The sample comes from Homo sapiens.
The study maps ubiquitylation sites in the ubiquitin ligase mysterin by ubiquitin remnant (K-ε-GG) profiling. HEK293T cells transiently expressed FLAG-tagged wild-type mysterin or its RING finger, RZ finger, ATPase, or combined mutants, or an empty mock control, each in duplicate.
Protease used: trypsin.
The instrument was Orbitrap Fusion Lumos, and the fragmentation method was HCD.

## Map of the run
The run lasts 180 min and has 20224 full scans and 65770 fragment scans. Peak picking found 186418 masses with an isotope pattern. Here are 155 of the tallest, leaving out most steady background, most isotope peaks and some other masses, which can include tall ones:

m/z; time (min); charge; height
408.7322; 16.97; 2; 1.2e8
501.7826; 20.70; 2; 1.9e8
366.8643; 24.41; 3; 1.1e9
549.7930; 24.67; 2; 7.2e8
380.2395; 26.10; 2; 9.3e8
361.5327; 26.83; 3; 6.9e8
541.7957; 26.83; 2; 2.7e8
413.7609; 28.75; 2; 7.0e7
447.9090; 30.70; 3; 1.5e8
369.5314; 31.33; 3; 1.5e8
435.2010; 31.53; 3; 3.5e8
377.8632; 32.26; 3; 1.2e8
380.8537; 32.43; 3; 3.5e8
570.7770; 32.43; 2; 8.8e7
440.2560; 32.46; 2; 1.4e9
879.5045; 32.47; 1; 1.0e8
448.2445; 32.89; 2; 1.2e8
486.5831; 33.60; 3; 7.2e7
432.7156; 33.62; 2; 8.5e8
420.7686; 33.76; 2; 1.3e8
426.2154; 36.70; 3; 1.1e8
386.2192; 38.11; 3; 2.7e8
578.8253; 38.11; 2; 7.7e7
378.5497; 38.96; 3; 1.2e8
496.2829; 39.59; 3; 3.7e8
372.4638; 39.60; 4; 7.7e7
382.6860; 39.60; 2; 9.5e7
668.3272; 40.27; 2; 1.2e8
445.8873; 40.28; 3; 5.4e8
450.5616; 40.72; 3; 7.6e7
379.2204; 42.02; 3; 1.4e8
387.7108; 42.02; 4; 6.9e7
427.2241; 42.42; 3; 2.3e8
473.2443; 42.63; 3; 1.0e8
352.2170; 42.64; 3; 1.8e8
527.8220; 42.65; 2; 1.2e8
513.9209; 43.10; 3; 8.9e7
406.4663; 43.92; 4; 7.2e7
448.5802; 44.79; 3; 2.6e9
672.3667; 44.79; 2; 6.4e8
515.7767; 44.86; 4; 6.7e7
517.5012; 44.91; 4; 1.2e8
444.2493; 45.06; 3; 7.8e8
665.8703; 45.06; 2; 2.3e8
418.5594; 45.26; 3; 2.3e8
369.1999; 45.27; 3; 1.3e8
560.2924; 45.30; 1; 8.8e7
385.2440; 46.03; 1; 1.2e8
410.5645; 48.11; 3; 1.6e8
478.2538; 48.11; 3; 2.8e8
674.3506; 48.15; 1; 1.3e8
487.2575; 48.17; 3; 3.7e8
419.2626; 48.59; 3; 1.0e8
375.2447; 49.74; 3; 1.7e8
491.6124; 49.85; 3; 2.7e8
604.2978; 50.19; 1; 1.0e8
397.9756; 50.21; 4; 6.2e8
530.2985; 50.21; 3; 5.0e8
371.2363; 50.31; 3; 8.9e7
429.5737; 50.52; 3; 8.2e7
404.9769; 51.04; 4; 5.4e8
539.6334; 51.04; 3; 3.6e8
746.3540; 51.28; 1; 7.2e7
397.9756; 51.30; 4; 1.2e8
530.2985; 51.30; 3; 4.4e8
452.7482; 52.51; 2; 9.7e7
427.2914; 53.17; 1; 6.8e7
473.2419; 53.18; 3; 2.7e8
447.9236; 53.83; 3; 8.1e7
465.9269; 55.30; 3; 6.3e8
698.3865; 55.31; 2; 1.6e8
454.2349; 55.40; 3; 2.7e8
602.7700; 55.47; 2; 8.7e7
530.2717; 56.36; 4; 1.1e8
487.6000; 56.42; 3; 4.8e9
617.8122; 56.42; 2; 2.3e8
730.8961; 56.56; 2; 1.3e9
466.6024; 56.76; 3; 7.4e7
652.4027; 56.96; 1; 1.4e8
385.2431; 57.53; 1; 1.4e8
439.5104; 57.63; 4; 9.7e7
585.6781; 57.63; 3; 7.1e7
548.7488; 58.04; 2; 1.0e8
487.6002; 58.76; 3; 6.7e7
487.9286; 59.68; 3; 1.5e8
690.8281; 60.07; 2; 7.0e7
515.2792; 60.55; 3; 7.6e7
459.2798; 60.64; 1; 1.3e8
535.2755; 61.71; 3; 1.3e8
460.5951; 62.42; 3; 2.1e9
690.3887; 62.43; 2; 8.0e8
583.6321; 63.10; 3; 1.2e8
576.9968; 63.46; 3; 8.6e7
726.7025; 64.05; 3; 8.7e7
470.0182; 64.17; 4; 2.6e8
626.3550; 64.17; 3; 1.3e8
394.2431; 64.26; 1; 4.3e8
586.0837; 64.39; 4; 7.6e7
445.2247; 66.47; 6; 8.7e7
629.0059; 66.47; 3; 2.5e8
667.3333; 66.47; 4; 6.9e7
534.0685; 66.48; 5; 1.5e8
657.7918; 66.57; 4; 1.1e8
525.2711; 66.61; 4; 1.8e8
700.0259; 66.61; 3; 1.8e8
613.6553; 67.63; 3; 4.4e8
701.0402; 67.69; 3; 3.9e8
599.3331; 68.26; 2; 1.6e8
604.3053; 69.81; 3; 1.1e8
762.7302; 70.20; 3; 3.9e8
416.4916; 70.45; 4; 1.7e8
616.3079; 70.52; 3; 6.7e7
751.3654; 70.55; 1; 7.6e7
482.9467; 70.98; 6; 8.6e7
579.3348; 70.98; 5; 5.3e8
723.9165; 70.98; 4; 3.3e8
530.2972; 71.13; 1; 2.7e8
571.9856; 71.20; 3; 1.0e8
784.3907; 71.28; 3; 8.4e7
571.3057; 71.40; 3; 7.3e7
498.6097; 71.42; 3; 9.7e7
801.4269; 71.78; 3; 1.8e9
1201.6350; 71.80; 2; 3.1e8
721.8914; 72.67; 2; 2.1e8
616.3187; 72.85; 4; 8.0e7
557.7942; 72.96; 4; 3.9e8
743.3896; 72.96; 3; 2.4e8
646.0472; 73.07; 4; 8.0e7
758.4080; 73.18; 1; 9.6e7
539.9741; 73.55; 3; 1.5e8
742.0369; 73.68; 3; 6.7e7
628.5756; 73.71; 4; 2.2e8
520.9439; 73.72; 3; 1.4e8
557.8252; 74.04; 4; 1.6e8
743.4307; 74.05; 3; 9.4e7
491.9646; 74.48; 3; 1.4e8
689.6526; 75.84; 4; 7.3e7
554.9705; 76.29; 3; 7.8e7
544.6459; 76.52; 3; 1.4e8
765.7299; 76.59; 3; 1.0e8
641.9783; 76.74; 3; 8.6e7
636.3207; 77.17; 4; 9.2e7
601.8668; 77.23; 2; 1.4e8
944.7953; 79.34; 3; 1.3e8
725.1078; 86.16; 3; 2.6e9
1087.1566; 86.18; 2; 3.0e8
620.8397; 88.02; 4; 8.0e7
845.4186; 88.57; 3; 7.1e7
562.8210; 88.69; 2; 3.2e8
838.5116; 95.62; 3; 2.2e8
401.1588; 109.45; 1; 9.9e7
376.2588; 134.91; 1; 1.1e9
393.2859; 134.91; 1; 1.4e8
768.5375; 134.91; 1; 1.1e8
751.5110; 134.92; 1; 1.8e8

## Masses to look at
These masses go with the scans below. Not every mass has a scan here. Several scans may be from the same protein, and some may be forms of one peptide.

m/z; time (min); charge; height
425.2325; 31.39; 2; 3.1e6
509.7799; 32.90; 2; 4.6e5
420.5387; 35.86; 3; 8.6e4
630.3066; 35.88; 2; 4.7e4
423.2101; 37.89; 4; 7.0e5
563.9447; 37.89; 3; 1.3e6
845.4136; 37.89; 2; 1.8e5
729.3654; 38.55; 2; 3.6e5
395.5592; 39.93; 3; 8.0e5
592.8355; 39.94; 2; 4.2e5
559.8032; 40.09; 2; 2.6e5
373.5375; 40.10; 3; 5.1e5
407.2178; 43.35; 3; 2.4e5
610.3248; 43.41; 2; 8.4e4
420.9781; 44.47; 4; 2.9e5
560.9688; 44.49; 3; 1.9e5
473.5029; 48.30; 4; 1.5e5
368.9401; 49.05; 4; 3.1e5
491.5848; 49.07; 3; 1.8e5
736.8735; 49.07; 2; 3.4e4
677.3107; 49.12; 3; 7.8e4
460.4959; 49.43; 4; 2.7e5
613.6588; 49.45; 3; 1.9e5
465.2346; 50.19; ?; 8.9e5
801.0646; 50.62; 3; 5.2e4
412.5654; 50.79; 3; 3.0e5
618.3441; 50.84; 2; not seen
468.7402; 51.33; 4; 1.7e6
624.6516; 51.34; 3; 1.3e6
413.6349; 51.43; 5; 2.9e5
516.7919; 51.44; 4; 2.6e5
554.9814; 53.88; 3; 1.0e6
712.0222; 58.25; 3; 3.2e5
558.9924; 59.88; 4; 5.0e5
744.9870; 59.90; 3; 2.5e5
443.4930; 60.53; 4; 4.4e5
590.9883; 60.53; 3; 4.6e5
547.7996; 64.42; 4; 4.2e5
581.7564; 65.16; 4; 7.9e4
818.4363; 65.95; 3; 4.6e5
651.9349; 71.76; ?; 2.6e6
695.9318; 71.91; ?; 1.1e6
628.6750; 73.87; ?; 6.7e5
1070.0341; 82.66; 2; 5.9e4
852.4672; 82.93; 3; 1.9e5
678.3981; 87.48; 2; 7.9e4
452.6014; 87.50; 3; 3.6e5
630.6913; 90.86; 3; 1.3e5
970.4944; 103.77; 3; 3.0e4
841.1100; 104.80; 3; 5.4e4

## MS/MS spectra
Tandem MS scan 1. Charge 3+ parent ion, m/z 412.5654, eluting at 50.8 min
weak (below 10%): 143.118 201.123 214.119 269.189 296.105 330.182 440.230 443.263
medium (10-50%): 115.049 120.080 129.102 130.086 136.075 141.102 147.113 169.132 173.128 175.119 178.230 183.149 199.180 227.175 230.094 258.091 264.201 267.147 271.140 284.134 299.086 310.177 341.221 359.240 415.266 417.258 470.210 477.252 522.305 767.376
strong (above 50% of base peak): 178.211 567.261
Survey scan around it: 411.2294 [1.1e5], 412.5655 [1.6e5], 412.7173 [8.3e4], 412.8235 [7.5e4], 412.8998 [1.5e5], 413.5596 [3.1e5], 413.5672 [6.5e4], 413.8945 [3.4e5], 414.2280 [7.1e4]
Annotated peaks: 147.113 y1, 310.177 y2, 470.210 y3, 567.261 y4, 284.134 y4++, 767.376 y6, 227.175 b2, 129.102 y1-H2O, 130.086 y1-NH3, 199.180 a2, 443.263 int LK[GG]S, 136.075 Y immonium
Peptide call: ILK[GG]SLPC[Carbamidomethyl]YK
Chance of being right: 0.99
Protein: Sacsin (SACS, Q9NZJ4)

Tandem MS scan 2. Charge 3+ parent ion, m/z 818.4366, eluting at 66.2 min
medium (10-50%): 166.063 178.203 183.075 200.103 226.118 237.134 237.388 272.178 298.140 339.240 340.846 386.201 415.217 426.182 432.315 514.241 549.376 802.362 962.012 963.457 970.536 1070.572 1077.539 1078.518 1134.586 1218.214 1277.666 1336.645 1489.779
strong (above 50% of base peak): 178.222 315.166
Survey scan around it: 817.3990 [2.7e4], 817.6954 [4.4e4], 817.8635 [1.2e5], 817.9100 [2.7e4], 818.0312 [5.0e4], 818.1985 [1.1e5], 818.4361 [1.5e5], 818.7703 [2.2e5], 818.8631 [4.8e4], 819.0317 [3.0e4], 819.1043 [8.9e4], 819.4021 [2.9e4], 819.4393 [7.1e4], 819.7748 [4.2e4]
Annotated peaks: 315.166 y3, 386.201 y4, 1277.666 y13, 200.103 b2, 514.241 b5, 970.536 b18++, 298.140 y3-NH3, 183.075 b2-NH3, 426.182 b4-NH3, 962.012 b18-NH3++
Peptide call: AQGWAPLK[GG]PLPPSAKDPAQAPQA
Chance of being right: 0.70
Other candidates: AQGWAPLKPLPPSAK[GG]DPAQAPQA - 0.20
The peaks do not settle the modification site.
Protein: Copine-1 (CPNE1, Q99829)

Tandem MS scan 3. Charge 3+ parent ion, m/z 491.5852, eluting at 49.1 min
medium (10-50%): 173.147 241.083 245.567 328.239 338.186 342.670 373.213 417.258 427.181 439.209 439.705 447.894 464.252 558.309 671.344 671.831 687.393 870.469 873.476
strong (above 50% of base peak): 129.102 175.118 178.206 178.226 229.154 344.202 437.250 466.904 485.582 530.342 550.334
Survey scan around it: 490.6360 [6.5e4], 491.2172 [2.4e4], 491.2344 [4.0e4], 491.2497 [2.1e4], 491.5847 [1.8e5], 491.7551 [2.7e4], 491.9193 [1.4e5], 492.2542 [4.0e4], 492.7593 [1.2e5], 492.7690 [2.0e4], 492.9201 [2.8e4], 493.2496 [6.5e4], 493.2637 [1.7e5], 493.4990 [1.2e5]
Annotated peaks: 175.118 y1, 338.186 y2, 437.250 y3, 550.334 y4, 687.393 y5, 344.202 y5++, 873.476 y6, 558.309 y7++, 485.582 p-H2O+++
Peptide call: QGDGK[GG]WHLVYR
Chance of being right: 0.99
Protein: Copine-1 (CPNE1, Q99829)

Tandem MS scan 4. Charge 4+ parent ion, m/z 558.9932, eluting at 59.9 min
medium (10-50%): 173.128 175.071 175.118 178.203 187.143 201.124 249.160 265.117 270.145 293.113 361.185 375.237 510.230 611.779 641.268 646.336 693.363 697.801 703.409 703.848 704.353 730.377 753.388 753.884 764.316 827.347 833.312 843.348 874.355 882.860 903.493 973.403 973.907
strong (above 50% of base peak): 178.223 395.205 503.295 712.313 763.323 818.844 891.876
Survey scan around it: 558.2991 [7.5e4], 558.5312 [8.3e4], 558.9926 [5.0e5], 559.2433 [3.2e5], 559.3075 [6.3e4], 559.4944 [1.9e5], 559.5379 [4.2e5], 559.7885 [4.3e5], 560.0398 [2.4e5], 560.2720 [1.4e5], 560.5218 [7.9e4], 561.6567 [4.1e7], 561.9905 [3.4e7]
Annotated peaks: 175.118 y1, 395.205 y3, 510.230 y4, 641.268 y5, 712.313 y6, 843.348 y7, 611.779 y9++, 697.801 y11++, 763.323 y12++, 827.347 y13++, 891.876 y14++, 973.403 y15++, 175.071 b2, 818.844 y13-NH3++, 882.860 y14-H2O++, 270.145 b3-H2O, 173.128 int SL-CO, 201.124 int SL, 265.117 int YE-CO, 293.113 int YE, 973.907 y15++ iso1
Peptide call: SSLYEQMGDHK[GG]MAMDGYR
Chance of being right: 0.99
Protein: General transcription factor 3C polypeptide 3 (GTF3C3, Q9Y5Q9)

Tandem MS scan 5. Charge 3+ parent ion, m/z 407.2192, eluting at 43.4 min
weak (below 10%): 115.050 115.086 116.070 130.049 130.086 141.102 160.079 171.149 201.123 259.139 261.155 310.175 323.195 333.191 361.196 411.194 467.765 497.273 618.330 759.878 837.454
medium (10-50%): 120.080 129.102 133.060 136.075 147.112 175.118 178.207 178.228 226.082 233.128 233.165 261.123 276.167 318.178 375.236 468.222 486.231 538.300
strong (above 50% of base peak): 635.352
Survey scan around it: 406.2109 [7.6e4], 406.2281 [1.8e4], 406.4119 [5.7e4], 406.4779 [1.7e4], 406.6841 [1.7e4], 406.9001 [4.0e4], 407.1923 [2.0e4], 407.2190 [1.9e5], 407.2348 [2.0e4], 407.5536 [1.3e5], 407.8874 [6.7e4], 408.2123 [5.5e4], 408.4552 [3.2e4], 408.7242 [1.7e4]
Annotated peaks: 175.118 y1, 276.167 y2, 375.236 y3, 538.300 y4, 635.352 y5, 318.178 y5++, 486.231 b3, 259.139 y2-NH3, 618.330 y5-NH3, 226.082 b2-H2O, 468.222 b3-H2O, 201.123 int VT, 233.128 int PY-CO, 261.123 int PY, 136.075 Y immonium
Peptide call: ENK[GG]VPYVTR
Chance of being right: 0.99
Protein: 3-phosphoinositide-dependent protein kinase 1 (PDPK1, O15530) (or a close relative)

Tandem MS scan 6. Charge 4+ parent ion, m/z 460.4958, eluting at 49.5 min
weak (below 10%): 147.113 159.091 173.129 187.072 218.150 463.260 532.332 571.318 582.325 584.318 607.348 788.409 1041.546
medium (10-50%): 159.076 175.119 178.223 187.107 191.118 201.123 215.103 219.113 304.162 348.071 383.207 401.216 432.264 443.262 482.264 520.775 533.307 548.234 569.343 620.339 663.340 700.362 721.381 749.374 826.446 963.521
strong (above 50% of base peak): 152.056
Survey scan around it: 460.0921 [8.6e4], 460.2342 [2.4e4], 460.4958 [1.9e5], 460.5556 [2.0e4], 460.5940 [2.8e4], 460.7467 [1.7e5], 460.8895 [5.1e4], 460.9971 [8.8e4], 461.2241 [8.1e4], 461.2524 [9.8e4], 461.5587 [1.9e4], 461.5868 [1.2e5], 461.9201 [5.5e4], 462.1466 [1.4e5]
Annotated peaks: 147.113 y1, 218.150 y2, 569.343 y5, 826.446 y7, 463.260 y8++, 520.775 y9++, 663.340 y12++, 159.076 b2, 401.216 b3, 571.318 b5, 700.362 b6, 201.123 y2-NH3, 383.207 b3-H2O, 443.262 int SK[GG]I
Peptide call: ASK[GG]IGEVDVEQHTLAK
Chance of being right: 0.99
Protein: G2/mitotic-specific cyclin-B1 (CCNB1, P14635)

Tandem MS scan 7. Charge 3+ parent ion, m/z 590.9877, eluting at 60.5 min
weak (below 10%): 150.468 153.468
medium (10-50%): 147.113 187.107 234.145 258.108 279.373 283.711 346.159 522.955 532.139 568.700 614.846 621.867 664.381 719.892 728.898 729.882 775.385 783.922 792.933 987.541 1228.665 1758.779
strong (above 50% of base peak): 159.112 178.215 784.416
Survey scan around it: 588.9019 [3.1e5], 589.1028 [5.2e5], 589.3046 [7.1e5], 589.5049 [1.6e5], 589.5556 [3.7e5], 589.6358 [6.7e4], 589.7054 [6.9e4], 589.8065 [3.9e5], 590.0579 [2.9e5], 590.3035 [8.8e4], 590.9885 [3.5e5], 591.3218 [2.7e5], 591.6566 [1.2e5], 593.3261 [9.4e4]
Annotated peaks: 147.113 y1, 234.145 y2, 987.541 y7, 1228.665 y9, 614.846 y9++, 664.381 y10++, 728.898 y11++, 792.933 y12++, 187.107 b2, 784.416 b7, 719.892 y11-H2O++, 783.922 y12-H2O++, 159.112 a2, 258.108 int QE
Peptide call: SVQEVLQK[GG]HFNISK
Chance of being right: 0.98
Protein: Origin recognition complex subunit 4 (ORC4, O43929)

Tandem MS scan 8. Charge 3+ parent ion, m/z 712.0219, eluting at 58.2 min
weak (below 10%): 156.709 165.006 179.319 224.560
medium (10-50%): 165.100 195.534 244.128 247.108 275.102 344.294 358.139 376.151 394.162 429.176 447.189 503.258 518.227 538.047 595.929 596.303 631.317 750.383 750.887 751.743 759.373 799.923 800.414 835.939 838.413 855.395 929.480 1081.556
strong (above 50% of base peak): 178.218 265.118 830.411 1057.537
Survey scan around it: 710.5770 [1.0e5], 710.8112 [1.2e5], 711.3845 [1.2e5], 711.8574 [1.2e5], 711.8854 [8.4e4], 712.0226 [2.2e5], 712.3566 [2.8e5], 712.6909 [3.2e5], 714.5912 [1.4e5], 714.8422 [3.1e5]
Annotated peaks: 503.258 y4, 631.317 y5, 759.373 y6, 830.411 y7, 929.480 y8, 1057.537 y9, 750.383 y12++, 799.923 y13++, 394.162 b3, 275.102 b2-H2O, 376.151 b3-H2O, 447.189 b4-H2O, 518.227 b5-H2O, 265.118 a2, 244.128 int TAA, 750.887 y12++ iso1
Peptide call: EYTAAVEAK[GG]QVAQQEAQR
Chance of being right: 0.99
Protein: Prohibitin-2 (PHB2, Q99623)

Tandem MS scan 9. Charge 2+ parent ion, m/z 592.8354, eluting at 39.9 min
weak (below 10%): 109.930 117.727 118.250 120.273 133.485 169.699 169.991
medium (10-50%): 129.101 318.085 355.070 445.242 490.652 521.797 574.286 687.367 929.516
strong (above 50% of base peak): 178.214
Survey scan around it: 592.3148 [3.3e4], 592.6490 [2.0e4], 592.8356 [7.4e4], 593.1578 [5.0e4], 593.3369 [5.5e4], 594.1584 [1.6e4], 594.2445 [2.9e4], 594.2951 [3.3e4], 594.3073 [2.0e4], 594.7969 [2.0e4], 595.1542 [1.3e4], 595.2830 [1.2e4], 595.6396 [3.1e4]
Annotated peaks: 445.242 y4, 574.286 y5, 687.367 y6, 929.516 y7, 521.797 y8++, 129.101 y1-H2O
Peptide call: AALK[GG]LEPSNK
Chance of being right: 0.99
Protein: Peptidyl-prolyl cis-trans isomerase FKBP8 (FKBP8, Q14318)

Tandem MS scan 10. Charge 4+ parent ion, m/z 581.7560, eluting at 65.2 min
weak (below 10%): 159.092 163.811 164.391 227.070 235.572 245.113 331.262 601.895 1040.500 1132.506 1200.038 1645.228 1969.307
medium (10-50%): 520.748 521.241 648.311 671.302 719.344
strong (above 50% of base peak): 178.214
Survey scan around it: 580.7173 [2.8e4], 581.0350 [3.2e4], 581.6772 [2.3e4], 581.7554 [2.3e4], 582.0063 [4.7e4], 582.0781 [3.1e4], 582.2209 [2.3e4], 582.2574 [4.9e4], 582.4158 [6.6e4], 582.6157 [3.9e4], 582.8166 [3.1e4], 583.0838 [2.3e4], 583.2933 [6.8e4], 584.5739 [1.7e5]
Annotated peaks: 648.311 y5, 719.344 y6, 1040.500 y9, 520.748 y9++, 671.302 y11++, 521.241 b3, 159.092 W immonium
Peptide call: DK[GG]YMTETWDPSHAPDNFR
Chance of being right: 0.90
Protein: Solute carrier family 12 member 4 (SLC12A4, Q9UP95)

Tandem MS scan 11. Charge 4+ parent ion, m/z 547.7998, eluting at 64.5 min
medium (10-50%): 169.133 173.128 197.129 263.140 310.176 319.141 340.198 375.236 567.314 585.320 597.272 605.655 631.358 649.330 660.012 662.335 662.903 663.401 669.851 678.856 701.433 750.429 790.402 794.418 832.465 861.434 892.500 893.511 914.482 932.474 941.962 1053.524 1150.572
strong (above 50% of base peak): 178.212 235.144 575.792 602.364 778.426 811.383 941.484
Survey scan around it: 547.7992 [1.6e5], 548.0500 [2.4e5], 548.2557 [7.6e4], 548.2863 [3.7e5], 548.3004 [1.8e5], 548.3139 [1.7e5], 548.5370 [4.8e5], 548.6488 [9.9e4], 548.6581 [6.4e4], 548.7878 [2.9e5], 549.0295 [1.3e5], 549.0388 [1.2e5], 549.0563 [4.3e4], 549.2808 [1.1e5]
Annotated peaks: 375.236 y3, 602.364 y5, 701.433 y6, 832.465 y7, 678.856 b12++, 669.851 b12-H2O++
Peptide call: K[GG]ISSPTGSKDLQMVNISLR
Chance of being right: 0.35
Other candidates: KISSPTGSK[GG]DLQMVNISLR - 0.20
The peaks do not settle the modification site.
Protein: Prohibitin-2 (PHB2, Q99623), if the peptide is right

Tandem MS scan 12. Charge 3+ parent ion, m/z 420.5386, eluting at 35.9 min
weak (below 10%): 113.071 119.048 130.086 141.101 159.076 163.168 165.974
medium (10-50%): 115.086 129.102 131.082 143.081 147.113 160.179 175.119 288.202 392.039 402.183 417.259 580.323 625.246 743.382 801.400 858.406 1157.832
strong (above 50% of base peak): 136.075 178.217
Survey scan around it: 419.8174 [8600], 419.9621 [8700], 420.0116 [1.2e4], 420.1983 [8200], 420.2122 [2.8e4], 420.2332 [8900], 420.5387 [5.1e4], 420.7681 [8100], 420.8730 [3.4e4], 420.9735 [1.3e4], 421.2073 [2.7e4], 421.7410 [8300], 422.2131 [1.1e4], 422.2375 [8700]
Annotated peaks: 175.119 y1, 417.259 y2, 580.323 y3, 743.382 y4, 858.406 y5, 143.081 b2, 115.086 a2, 131.082 int AS-CO, 159.076 int AS, 136.075 Y immonium
Peptide call: AAASTDYYK[GG]R
Chance of being right: 0.99
Protein: Pyruvate dehydrogenase E1 component subunit alpha, somatic form, mitochondrial (PDHA1, P08559)

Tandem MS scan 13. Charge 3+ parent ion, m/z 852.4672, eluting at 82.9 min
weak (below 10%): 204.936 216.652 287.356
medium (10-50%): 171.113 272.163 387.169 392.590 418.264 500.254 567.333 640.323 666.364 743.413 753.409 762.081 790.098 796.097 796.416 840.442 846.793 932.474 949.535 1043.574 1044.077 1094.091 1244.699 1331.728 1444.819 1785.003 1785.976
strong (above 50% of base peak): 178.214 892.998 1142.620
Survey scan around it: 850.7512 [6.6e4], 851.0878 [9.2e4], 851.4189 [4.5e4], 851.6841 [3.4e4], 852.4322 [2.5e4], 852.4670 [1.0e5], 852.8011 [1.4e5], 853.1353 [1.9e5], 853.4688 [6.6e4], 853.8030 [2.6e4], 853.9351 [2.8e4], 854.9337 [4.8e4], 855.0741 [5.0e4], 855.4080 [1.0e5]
Annotated peaks: 418.264 y4, 1244.699 y11, 1331.728 y12, 666.364 y12++, 1444.819 y13, 1785.003 y17, 892.998 y17++, 949.535 y18++, 1043.574 y20++, 1094.091 y21++, 1142.620 y22++, 762.081 y22+++, 171.113 b2, 272.163 b3, 640.323 b7-H2O, 753.409 b8-H2O, 846.793 p-NH3+++, 387.169 int PTGM, 500.254 int PTGML, 1044.077 y20++ iso1
Peptide call: GLTPTGMLPSGVLSGGK[GG]QTLQSAIK
Chance of being right: 0.75
Other candidates: GLTPTGMLPSGVLSGGKQTLQSAIK[GG] - 0.15
The peaks do not settle the modification site.
Protein: Isoform 2 of Protein phosphatase 3 catalytic subunit alpha (PPP3CA, Q08209-2)

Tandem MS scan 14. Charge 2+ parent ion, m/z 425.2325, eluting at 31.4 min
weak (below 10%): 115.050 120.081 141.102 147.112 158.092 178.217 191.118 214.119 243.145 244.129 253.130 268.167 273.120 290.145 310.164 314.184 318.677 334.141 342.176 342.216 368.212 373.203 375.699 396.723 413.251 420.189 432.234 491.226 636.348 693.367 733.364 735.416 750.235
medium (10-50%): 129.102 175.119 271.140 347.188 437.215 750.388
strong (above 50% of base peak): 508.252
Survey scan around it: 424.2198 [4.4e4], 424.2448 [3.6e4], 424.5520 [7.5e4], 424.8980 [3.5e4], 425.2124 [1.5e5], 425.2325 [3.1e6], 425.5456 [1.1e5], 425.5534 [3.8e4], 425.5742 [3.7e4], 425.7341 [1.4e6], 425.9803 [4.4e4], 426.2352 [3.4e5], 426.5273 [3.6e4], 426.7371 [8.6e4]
Annotated peaks: no ion series assigned
Peptide call: no confident match

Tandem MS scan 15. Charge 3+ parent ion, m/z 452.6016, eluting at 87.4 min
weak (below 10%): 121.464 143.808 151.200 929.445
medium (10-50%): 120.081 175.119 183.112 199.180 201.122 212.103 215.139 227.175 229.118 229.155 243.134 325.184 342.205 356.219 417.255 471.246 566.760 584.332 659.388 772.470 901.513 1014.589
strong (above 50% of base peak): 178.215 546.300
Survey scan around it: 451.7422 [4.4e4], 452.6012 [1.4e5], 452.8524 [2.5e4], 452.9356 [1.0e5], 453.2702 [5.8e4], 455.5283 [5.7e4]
Annotated peaks: 175.119 y1, 417.255 y2, 546.300 y3, 659.388 y4, 772.470 y5, 901.513 y6, 1014.589 y7, 229.118 b2, 342.205 b3, 584.332 b5, 201.122 a2, 199.180 int IL-CO, 215.139 int LE-CO, 227.175 int IL, 243.134 int LE, 356.219 int ILE, 471.246 int DILE
Peptide call: LDILELLEK[GG]R
Chance of being right: 0.99
Protein: Origin recognition complex subunit 4 (ORC4, O43929)

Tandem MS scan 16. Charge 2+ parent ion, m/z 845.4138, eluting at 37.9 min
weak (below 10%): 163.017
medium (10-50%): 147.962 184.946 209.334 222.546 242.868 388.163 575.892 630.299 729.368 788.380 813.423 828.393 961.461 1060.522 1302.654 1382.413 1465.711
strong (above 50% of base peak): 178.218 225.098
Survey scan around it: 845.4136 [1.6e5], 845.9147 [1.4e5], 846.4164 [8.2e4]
Annotated peaks: 961.461 y9, 1060.522 y10, 1302.654 y11, 1465.711 y12, 225.098 b2, 388.163 b3, 630.299 b4, 729.368 b5
Peptide call: SHYK[GG]VGENADSQIK
Chance of being right: 0.90
Protein: Histone H1.0 (H1-0, P07305)

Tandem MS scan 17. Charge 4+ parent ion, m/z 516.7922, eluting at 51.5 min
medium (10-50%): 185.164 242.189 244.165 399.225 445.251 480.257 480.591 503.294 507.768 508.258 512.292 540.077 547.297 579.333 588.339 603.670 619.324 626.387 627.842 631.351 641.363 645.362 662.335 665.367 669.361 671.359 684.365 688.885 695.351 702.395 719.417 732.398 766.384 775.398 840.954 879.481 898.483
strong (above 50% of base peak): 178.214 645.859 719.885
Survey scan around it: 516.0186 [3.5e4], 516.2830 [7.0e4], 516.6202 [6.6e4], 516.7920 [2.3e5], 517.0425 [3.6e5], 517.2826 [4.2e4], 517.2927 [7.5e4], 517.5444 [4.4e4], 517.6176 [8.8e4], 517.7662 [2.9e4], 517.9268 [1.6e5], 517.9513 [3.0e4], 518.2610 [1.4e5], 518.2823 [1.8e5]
Annotated peaks: 684.365 y6, 399.225 y7++, 898.483 y8, 627.842 y10++, 671.359 y11++, 719.885 y12++, 480.257 y12+++, 840.954 y14++, 603.670 y15+++, 641.363 y16+++, 626.387 b6, 619.324 y10-NH3++, 775.398 y13-H2O++, 512.292 p-H2O++++, 480.591 y12+++ iso1
Peptide call: AALKLEPSNK[GG]TIHAELSK
Chance of being right: 0.95
Protein: Peptidyl-prolyl cis-trans isomerase FKBP8 (FKBP8, Q14318)

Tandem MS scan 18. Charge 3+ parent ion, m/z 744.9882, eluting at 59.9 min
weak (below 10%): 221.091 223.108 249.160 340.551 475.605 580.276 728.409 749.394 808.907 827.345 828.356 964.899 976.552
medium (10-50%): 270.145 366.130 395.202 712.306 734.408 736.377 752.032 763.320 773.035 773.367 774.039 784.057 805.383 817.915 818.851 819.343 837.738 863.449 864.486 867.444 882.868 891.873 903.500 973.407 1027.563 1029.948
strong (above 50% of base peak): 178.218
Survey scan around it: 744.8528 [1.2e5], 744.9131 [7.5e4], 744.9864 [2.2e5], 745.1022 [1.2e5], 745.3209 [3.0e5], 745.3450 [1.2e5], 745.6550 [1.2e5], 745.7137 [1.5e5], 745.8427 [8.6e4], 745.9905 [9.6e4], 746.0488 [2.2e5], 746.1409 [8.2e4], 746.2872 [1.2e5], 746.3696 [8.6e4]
The same neutral mass as scan 4, in a different charge state and at about the same time. The peaks in common include scan 4's y3, y6, y12++, y13++, y14++ and y15++.
Annotated peaks: 395.202 y3, 712.306 y6, 763.320 y12++, 827.345 y13++, 891.873 y14++, 973.407 y15++, 1029.948 y16++, 818.851 y13-NH3++, 882.868 y14-H2O++, 964.899 y15-NH3++, 270.145 b3-H2O
Peptide call: SSLYEQMGDHK[GG]MAMDGYR
Chance of being right: 0.90
Protein: General transcription factor 3C polypeptide 3 (GTF3C3, Q9Y5Q9)

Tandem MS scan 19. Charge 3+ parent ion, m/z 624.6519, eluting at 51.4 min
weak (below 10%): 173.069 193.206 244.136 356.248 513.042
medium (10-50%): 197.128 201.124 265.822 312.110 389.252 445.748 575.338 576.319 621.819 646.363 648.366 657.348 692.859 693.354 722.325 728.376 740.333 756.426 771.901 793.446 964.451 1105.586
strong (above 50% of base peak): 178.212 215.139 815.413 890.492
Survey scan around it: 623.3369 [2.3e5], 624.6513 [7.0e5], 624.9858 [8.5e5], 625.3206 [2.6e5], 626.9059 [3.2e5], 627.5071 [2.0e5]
Annotated peaks: 389.252 y2, 575.338 y3, 646.363 y4, 793.446 y5, 890.492 y6, 445.748 y6++, 1105.586 y8, 621.819 y9++, 657.348 y10++, 692.859 y11++, 728.376 y12++, 771.901 y13++, 815.413 y14++, 964.451 b10-H2O, 215.139 a2, 201.124 int IS, 693.354 y11++ iso1
Peptide call: EISSAAAHSQPFAWK[GG]K
Chance of being right: 0.98
Protein: Gem-associated protein 4 (GEMIN4, P57678)

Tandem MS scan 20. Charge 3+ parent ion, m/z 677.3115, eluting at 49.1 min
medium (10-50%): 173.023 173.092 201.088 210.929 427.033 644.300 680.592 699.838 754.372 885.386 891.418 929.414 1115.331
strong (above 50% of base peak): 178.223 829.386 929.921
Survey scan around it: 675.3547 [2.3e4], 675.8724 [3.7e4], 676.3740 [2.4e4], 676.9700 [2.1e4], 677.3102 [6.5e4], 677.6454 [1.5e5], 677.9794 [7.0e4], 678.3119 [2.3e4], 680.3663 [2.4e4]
Annotated peaks: 754.372 y6, 891.418 y7, 829.386 y12++, 929.414 y14++, 173.092 b2, 885.386 y13-NH3++, 929.921 y14++ iso1
Peptide call: ATAEEMTK[GG]YHSDEYIK
Chance of being right: 0.90
Protein: Histone deacetylase 2 (HDAC2, Q92769)

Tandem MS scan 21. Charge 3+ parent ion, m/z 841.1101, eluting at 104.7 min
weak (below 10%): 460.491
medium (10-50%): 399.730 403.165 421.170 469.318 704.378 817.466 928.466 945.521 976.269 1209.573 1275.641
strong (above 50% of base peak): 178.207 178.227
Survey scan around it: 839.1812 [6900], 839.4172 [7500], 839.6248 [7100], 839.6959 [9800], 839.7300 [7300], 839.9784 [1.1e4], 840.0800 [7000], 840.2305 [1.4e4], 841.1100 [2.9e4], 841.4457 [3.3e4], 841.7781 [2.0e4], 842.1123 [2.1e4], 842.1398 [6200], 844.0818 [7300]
Annotated peaks: 704.378 y6, 817.466 y7, 945.521 y8, 1275.641 y11, 421.170 b3, 403.165 b3-H2O, 469.318 int K[GG]LL
Peptide call: EYQLMK[GG]LLLDNTQIMNALQK
Chance of being right: 0.90
Protein: Origin recognition complex subunit 4 (ORC4, O43929)

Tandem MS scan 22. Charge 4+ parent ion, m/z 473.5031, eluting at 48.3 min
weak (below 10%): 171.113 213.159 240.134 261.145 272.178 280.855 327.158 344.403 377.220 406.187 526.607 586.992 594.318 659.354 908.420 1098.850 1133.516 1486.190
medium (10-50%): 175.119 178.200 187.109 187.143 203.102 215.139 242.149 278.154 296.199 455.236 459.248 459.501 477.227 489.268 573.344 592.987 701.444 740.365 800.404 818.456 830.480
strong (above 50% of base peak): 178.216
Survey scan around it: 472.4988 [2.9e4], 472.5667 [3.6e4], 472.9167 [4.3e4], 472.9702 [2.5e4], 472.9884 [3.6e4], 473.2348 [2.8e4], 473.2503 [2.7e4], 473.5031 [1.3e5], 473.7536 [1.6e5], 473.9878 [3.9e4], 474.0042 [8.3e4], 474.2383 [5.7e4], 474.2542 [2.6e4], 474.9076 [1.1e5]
Annotated peaks: 278.154 y2, 377.220 y3, 573.344 y5, 701.444 y6, 830.480 y7, 526.607 y13+++, 800.404 b6
Peptide call: K[GG]AHSVYNFEKPVVMK
Chance of being right: 0.98
Protein: Origin recognition complex subunit 4 (ORC4, O43929)

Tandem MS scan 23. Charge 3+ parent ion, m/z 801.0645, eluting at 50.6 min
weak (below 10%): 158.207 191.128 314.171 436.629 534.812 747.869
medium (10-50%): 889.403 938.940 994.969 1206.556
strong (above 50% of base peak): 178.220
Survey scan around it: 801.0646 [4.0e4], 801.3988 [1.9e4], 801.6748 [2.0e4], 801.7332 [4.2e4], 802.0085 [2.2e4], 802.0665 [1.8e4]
Annotated peaks: 1206.556 y9, 994.969 y16++, 314.171 b3
Peptide call: LAEVLVGEQQQC[Carbamidomethyl]QDAK[GG]SQQK
Chance of being right: 0.55
Protein: HAUS augmin-like complex subunit 4 (HAUS4, Q9H6D7), if the peptide is right

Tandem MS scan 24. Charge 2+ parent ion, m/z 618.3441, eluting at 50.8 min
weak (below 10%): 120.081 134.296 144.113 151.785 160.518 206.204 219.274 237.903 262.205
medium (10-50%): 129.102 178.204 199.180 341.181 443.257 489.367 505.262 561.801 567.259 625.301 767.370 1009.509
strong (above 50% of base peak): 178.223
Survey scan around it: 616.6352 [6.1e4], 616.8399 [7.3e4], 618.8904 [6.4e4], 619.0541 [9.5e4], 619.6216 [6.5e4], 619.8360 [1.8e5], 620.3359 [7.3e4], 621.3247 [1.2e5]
Annotated peaks: 567.259 y4, 767.370 y6, 1009.509 y7, 505.262 y7++, 561.801 y8++, 129.102 y1-H2O, 199.180 a2, 443.257 int LK[GG]S
Peptide call: ILK[GG]SLPC[Carbamidomethyl]YK
Chance of being right: 0.99
Protein: Sacsin (SACS, Q9NZJ4)

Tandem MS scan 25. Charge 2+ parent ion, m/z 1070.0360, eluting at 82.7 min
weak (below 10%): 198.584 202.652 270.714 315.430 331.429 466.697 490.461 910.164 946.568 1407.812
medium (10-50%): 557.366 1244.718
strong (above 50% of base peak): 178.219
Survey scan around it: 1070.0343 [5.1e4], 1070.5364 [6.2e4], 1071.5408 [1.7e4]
Annotated peaks: 557.366 y5, 946.568 y7, 1244.718 y10, 1407.812 y11
Peptide call: DGIDDESYGQIFK[GG]PIISK
Chance of being right: 0.60
Protein: Histone deacetylase 2 (HDAC2, Q92769), if the peptide is right

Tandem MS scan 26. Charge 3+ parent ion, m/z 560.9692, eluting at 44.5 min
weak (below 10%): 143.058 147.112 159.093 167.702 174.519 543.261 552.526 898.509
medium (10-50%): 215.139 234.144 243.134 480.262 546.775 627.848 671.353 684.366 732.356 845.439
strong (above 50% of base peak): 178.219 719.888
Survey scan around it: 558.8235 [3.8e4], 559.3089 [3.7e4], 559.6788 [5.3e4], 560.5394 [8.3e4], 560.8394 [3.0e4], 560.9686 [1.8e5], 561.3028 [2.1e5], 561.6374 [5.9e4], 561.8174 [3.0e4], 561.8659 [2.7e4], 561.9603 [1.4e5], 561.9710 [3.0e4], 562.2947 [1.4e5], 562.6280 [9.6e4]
Relative to scan 17, the neutral mass is about 383.25 Da lighter. Shared peaks include that scan's y6, y10++, y11++, y12++ and y12+++. Shifted by that mass: that scan's b6 to 243.134 (b2 here).
Annotated peaks: 147.112 y1, 234.144 y2, 684.366 y6, 898.509 y8, 627.848 y10++, 671.353 y11++, 719.888 y12++, 480.262 y12+++, 243.134 b2, 215.139 a2
Peptide call: LEPSNK[GG]TIHAELSK
Chance of being right: 0.99
Protein: Peptidyl-prolyl cis-trans isomerase FKBP8 (FKBP8, Q14318)

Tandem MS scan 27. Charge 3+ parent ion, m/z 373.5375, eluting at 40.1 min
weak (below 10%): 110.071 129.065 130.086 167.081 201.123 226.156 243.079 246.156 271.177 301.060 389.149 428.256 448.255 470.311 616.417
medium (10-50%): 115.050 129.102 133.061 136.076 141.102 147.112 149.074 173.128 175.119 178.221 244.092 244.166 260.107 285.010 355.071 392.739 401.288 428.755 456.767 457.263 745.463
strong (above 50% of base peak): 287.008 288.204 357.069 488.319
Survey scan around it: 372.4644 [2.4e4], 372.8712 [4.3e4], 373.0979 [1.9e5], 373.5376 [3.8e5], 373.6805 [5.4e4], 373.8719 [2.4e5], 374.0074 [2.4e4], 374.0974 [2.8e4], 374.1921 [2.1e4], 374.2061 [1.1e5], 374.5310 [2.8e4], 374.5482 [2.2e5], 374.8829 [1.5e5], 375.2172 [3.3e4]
Annotated peaks: 175.119 y1, 288.204 y2, 401.288 y3, 488.319 y4, 260.107 b2, 389.149 b3, 271.177 y2-NH3, 470.311 y4-H2O, 243.079 b2-NH3
Peptide call: MQEK[GG]SILR
Chance of being right: 0.99
Protein: Sodium/myo-inositol cotransporter (SLC5A3, P53794)

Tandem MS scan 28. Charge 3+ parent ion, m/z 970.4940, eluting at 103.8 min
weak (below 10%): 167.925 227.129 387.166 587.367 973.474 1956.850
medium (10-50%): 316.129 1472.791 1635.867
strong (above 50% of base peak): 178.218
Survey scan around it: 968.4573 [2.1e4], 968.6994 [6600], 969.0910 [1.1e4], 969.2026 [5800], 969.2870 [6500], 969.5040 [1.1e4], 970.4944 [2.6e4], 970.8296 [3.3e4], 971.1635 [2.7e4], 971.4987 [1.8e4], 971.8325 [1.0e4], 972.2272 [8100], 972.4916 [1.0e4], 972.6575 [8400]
Annotated peaks: 587.367 y4, 1472.791 y13, 316.129 b2, 387.166 b3, 973.474 y17-H2O++
Peptide call: WEAYLGLLQAEYTEGDALDALGLK[GG]R
Chance of being right: 0.60
Protein: DNA-directed RNA polymerases I, II, and III subunit RPABC5 (POLR2L, P62875), if the peptide is right

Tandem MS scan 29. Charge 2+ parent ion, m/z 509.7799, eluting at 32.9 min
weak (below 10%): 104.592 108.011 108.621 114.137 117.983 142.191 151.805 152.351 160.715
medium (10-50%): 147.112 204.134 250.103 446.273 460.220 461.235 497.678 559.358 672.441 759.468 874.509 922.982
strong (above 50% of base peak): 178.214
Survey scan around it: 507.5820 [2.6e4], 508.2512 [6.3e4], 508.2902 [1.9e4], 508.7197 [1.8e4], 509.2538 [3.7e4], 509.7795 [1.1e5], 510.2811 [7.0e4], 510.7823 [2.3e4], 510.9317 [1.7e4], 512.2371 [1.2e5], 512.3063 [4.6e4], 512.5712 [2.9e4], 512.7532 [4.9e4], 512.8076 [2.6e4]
Annotated peaks: 147.112 y1, 204.134 y2, 446.273 y3, 559.358 y4, 672.441 y5, 759.468 y6, 874.509 y7
Peptide call: GSDSLIK[GG]GK
Chance of being right: 0.99
Protein: Prohibitin-2 (PHB2, Q99623)

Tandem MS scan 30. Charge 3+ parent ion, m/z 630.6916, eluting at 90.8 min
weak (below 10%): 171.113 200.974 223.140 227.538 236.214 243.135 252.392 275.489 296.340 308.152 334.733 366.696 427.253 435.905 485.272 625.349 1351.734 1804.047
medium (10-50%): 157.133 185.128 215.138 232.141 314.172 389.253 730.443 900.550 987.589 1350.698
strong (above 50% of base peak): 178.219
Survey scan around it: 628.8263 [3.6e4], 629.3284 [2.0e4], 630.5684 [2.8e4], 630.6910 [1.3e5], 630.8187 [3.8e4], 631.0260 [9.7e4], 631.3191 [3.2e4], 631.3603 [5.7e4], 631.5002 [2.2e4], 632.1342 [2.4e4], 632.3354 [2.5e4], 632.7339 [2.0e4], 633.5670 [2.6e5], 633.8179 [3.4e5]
Annotated peaks: 389.253 y2, 730.443 y5, 900.550 y7, 987.589 y8, 625.349 y10++, 185.128 b2, 314.172 b3, 427.253 b4, 157.133 a2, 485.272 int LEK[GG]
Peptide call: ALEIITDFSGIVLEK[GG]K
Chance of being right: 0.95
Other candidates: ALEIITDFSGIVLEKK[GG] - 0.05
The peaks do not settle the modification site.
Protein: General transcription factor 3C polypeptide 3 (GTF3C3, Q9Y5Q9)

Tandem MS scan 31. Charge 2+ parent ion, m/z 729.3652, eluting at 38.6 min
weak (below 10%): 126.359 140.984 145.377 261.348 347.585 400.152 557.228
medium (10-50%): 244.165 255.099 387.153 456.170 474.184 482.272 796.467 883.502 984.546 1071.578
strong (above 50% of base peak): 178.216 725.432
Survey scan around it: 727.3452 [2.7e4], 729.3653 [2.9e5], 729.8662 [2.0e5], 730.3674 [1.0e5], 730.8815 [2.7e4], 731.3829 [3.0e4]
Annotated peaks: 244.165 y2, 725.432 y6, 796.467 y7, 883.502 y8, 984.546 y9, 1071.578 y10, 387.153 b3, 474.184 b4, 255.099 b2-H2O, 456.170 b4-H2O, 557.228 b5-H2O, 482.272 int PAAK[GG]
Peptide call: [Acetyl]-TENSTSAPAAK[GG]PK
Chance of being right: 0.99
Protein: Histone H1.0 (H1-0, P07305)

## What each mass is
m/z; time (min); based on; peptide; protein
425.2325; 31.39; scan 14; no label; -
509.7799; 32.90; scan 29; GSDSLIK[GG]GK; PHB2
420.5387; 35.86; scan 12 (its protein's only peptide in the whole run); AAASTDYYK[GG]R; PDHA1 (rests on one peptide)
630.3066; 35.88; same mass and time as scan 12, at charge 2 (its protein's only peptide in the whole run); AAASTDYYK[GG]R; PDHA1 (rests on one peptide)
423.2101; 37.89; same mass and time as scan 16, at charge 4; SHYK[GG]VGENADSQIK; H1-0
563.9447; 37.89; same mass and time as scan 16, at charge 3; SHYK[GG]VGENADSQIK; H1-0
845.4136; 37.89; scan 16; SHYK[GG]VGENADSQIK; H1-0
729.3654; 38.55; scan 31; [Acetyl]-TENSTSAPAAK[GG]PK; H1-0
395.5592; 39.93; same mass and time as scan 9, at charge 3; AALK[GG]LEPSNK; FKBP8
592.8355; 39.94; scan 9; AALK[GG]LEPSNK; FKBP8
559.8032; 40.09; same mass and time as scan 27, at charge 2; MQEK[GG]SILR; SLC5A3
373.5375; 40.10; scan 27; MQEK[GG]SILR; SLC5A3
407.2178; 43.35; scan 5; ENK[GG]VPYVTR; PDPK1 (or a close relative)
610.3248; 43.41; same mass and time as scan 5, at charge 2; ENK[GG]VPYVTR; PDPK1 (or a close relative)
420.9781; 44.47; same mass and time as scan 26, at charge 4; LEPSNK[GG]TIHAELSK; FKBP8
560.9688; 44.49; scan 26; LEPSNK[GG]TIHAELSK; FKBP8
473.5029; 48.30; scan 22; K[GG]AHSVYNFEKPVVMK; ORC4
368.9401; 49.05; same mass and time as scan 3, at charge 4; QGDGK[GG]WHLVYR; CPNE1
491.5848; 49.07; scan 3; QGDGK[GG]WHLVYR; CPNE1
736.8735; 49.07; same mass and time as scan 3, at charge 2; QGDGK[GG]WHLVYR; CPNE1
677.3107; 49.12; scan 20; ATAEEMTK[GG]YHSDEYIK; HDAC2
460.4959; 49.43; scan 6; ASK[GG]IGEVDVEQHTLAK; CCNB1
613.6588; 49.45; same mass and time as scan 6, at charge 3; ASK[GG]IGEVDVEQHTLAK; CCNB1
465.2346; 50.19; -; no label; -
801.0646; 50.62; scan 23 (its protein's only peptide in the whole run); LAEVLVGEQQQC[Carbamidomethyl]QDAK[GG]SQQK (uncertain); HAUS4, if the peptide is right (rests on one peptide)
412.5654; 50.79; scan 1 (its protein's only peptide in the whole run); ILK[GG]SLPC[Carbamidomethyl]YK; SACS (rests on one peptide)
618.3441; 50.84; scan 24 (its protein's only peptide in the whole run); ILK[GG]SLPC[Carbamidomethyl]YK; SACS (rests on one peptide)
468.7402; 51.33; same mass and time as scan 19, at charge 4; EISSAAAHSQPFAWK[GG]K; GEMIN4
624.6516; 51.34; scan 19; EISSAAAHSQPFAWK[GG]K; GEMIN4
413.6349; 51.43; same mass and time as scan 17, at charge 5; AALKLEPSNK[GG]TIHAELSK; FKBP8
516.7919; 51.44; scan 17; AALKLEPSNK[GG]TIHAELSK; FKBP8
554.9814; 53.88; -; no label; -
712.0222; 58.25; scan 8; EYTAAVEAK[GG]QVAQQEAQR; PHB2
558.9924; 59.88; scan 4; SSLYEQMGDHK[GG]MAMDGYR; GTF3C3
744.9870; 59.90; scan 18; SSLYEQMGDHK[GG]MAMDGYR; GTF3C3
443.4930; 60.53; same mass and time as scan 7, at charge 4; SVQEVLQK[GG]HFNISK; ORC4
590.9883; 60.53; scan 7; SVQEVLQK[GG]HFNISK; ORC4
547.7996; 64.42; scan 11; K[GG]ISSPTGSKDLQMVNISLR (only a guess); PHB2, if the peptide is right
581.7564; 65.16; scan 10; DK[GG]YMTETWDPSHAPDNFR; SLC12A4
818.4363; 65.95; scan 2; AQGWAPLK[GG]PLPPSAKDPAQAPQA (site uncertain); CPNE1
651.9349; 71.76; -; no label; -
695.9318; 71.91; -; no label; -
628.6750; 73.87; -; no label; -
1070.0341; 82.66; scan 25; DGIDDESYGQIFK[GG]PIISK (uncertain); HDAC2, if the peptide is right
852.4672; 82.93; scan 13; GLTPTGMLPSGVLSGGK[GG]QTLQSAIK (site uncertain); PPP3CA
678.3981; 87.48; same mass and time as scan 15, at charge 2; LDILELLEK[GG]R; ORC4
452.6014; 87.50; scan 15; LDILELLEK[GG]R; ORC4
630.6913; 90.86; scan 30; ALEIITDFSGIVLEK[GG]K (site uncertain); GTF3C3
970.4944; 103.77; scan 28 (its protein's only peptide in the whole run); WEAYLGLLQAEYTEGDALDALGLK[GG]R (uncertain); POLR2L, if the peptide is right (rests on one peptide)
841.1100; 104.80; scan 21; EYQLMK[GG]LLLDNTQIMNALQK; ORC4

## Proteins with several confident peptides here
- Scans 2 and 3: 2 peptides of Copine-1 (CPNE1, Q99829). These scans cover residues 167-177 and 515-537 of its 537 residues.
- Scans 4, 18 and 30: 2 peptides of General transcription factor 3C polypeptide 3 (GTF3C3, Q9Y5Q9). These scans cover residues 258-275 and 345-360 of its 886 residues.
- Scans 7, 15, 21 and 22: 4 peptides of Origin recognition complex subunit 4 (ORC4, O43929). These scans cover residues 196-205, 261-274, 360-374 and 398-417 of its 436 residues.
- Scans 8 and 29: 2 peptides of Prohibitin-2 (PHB2, Q99623). These scans cover residues 192-209 and 290-298 of its 299 residues. Scan 11 may belong here too.
- Scans 9, 17 and 26: 3 peptides of Peptidyl-prolyl cis-trans isomerase FKBP8 (FKBP8, Q14318). These scans cover residues 331-348 of its 412 residues.
- Scans 16 and 31: 2 peptides of Histone H1.0 (H1-0, P07305). These scans cover residues 2-14 and 56-69 of its 194 residues.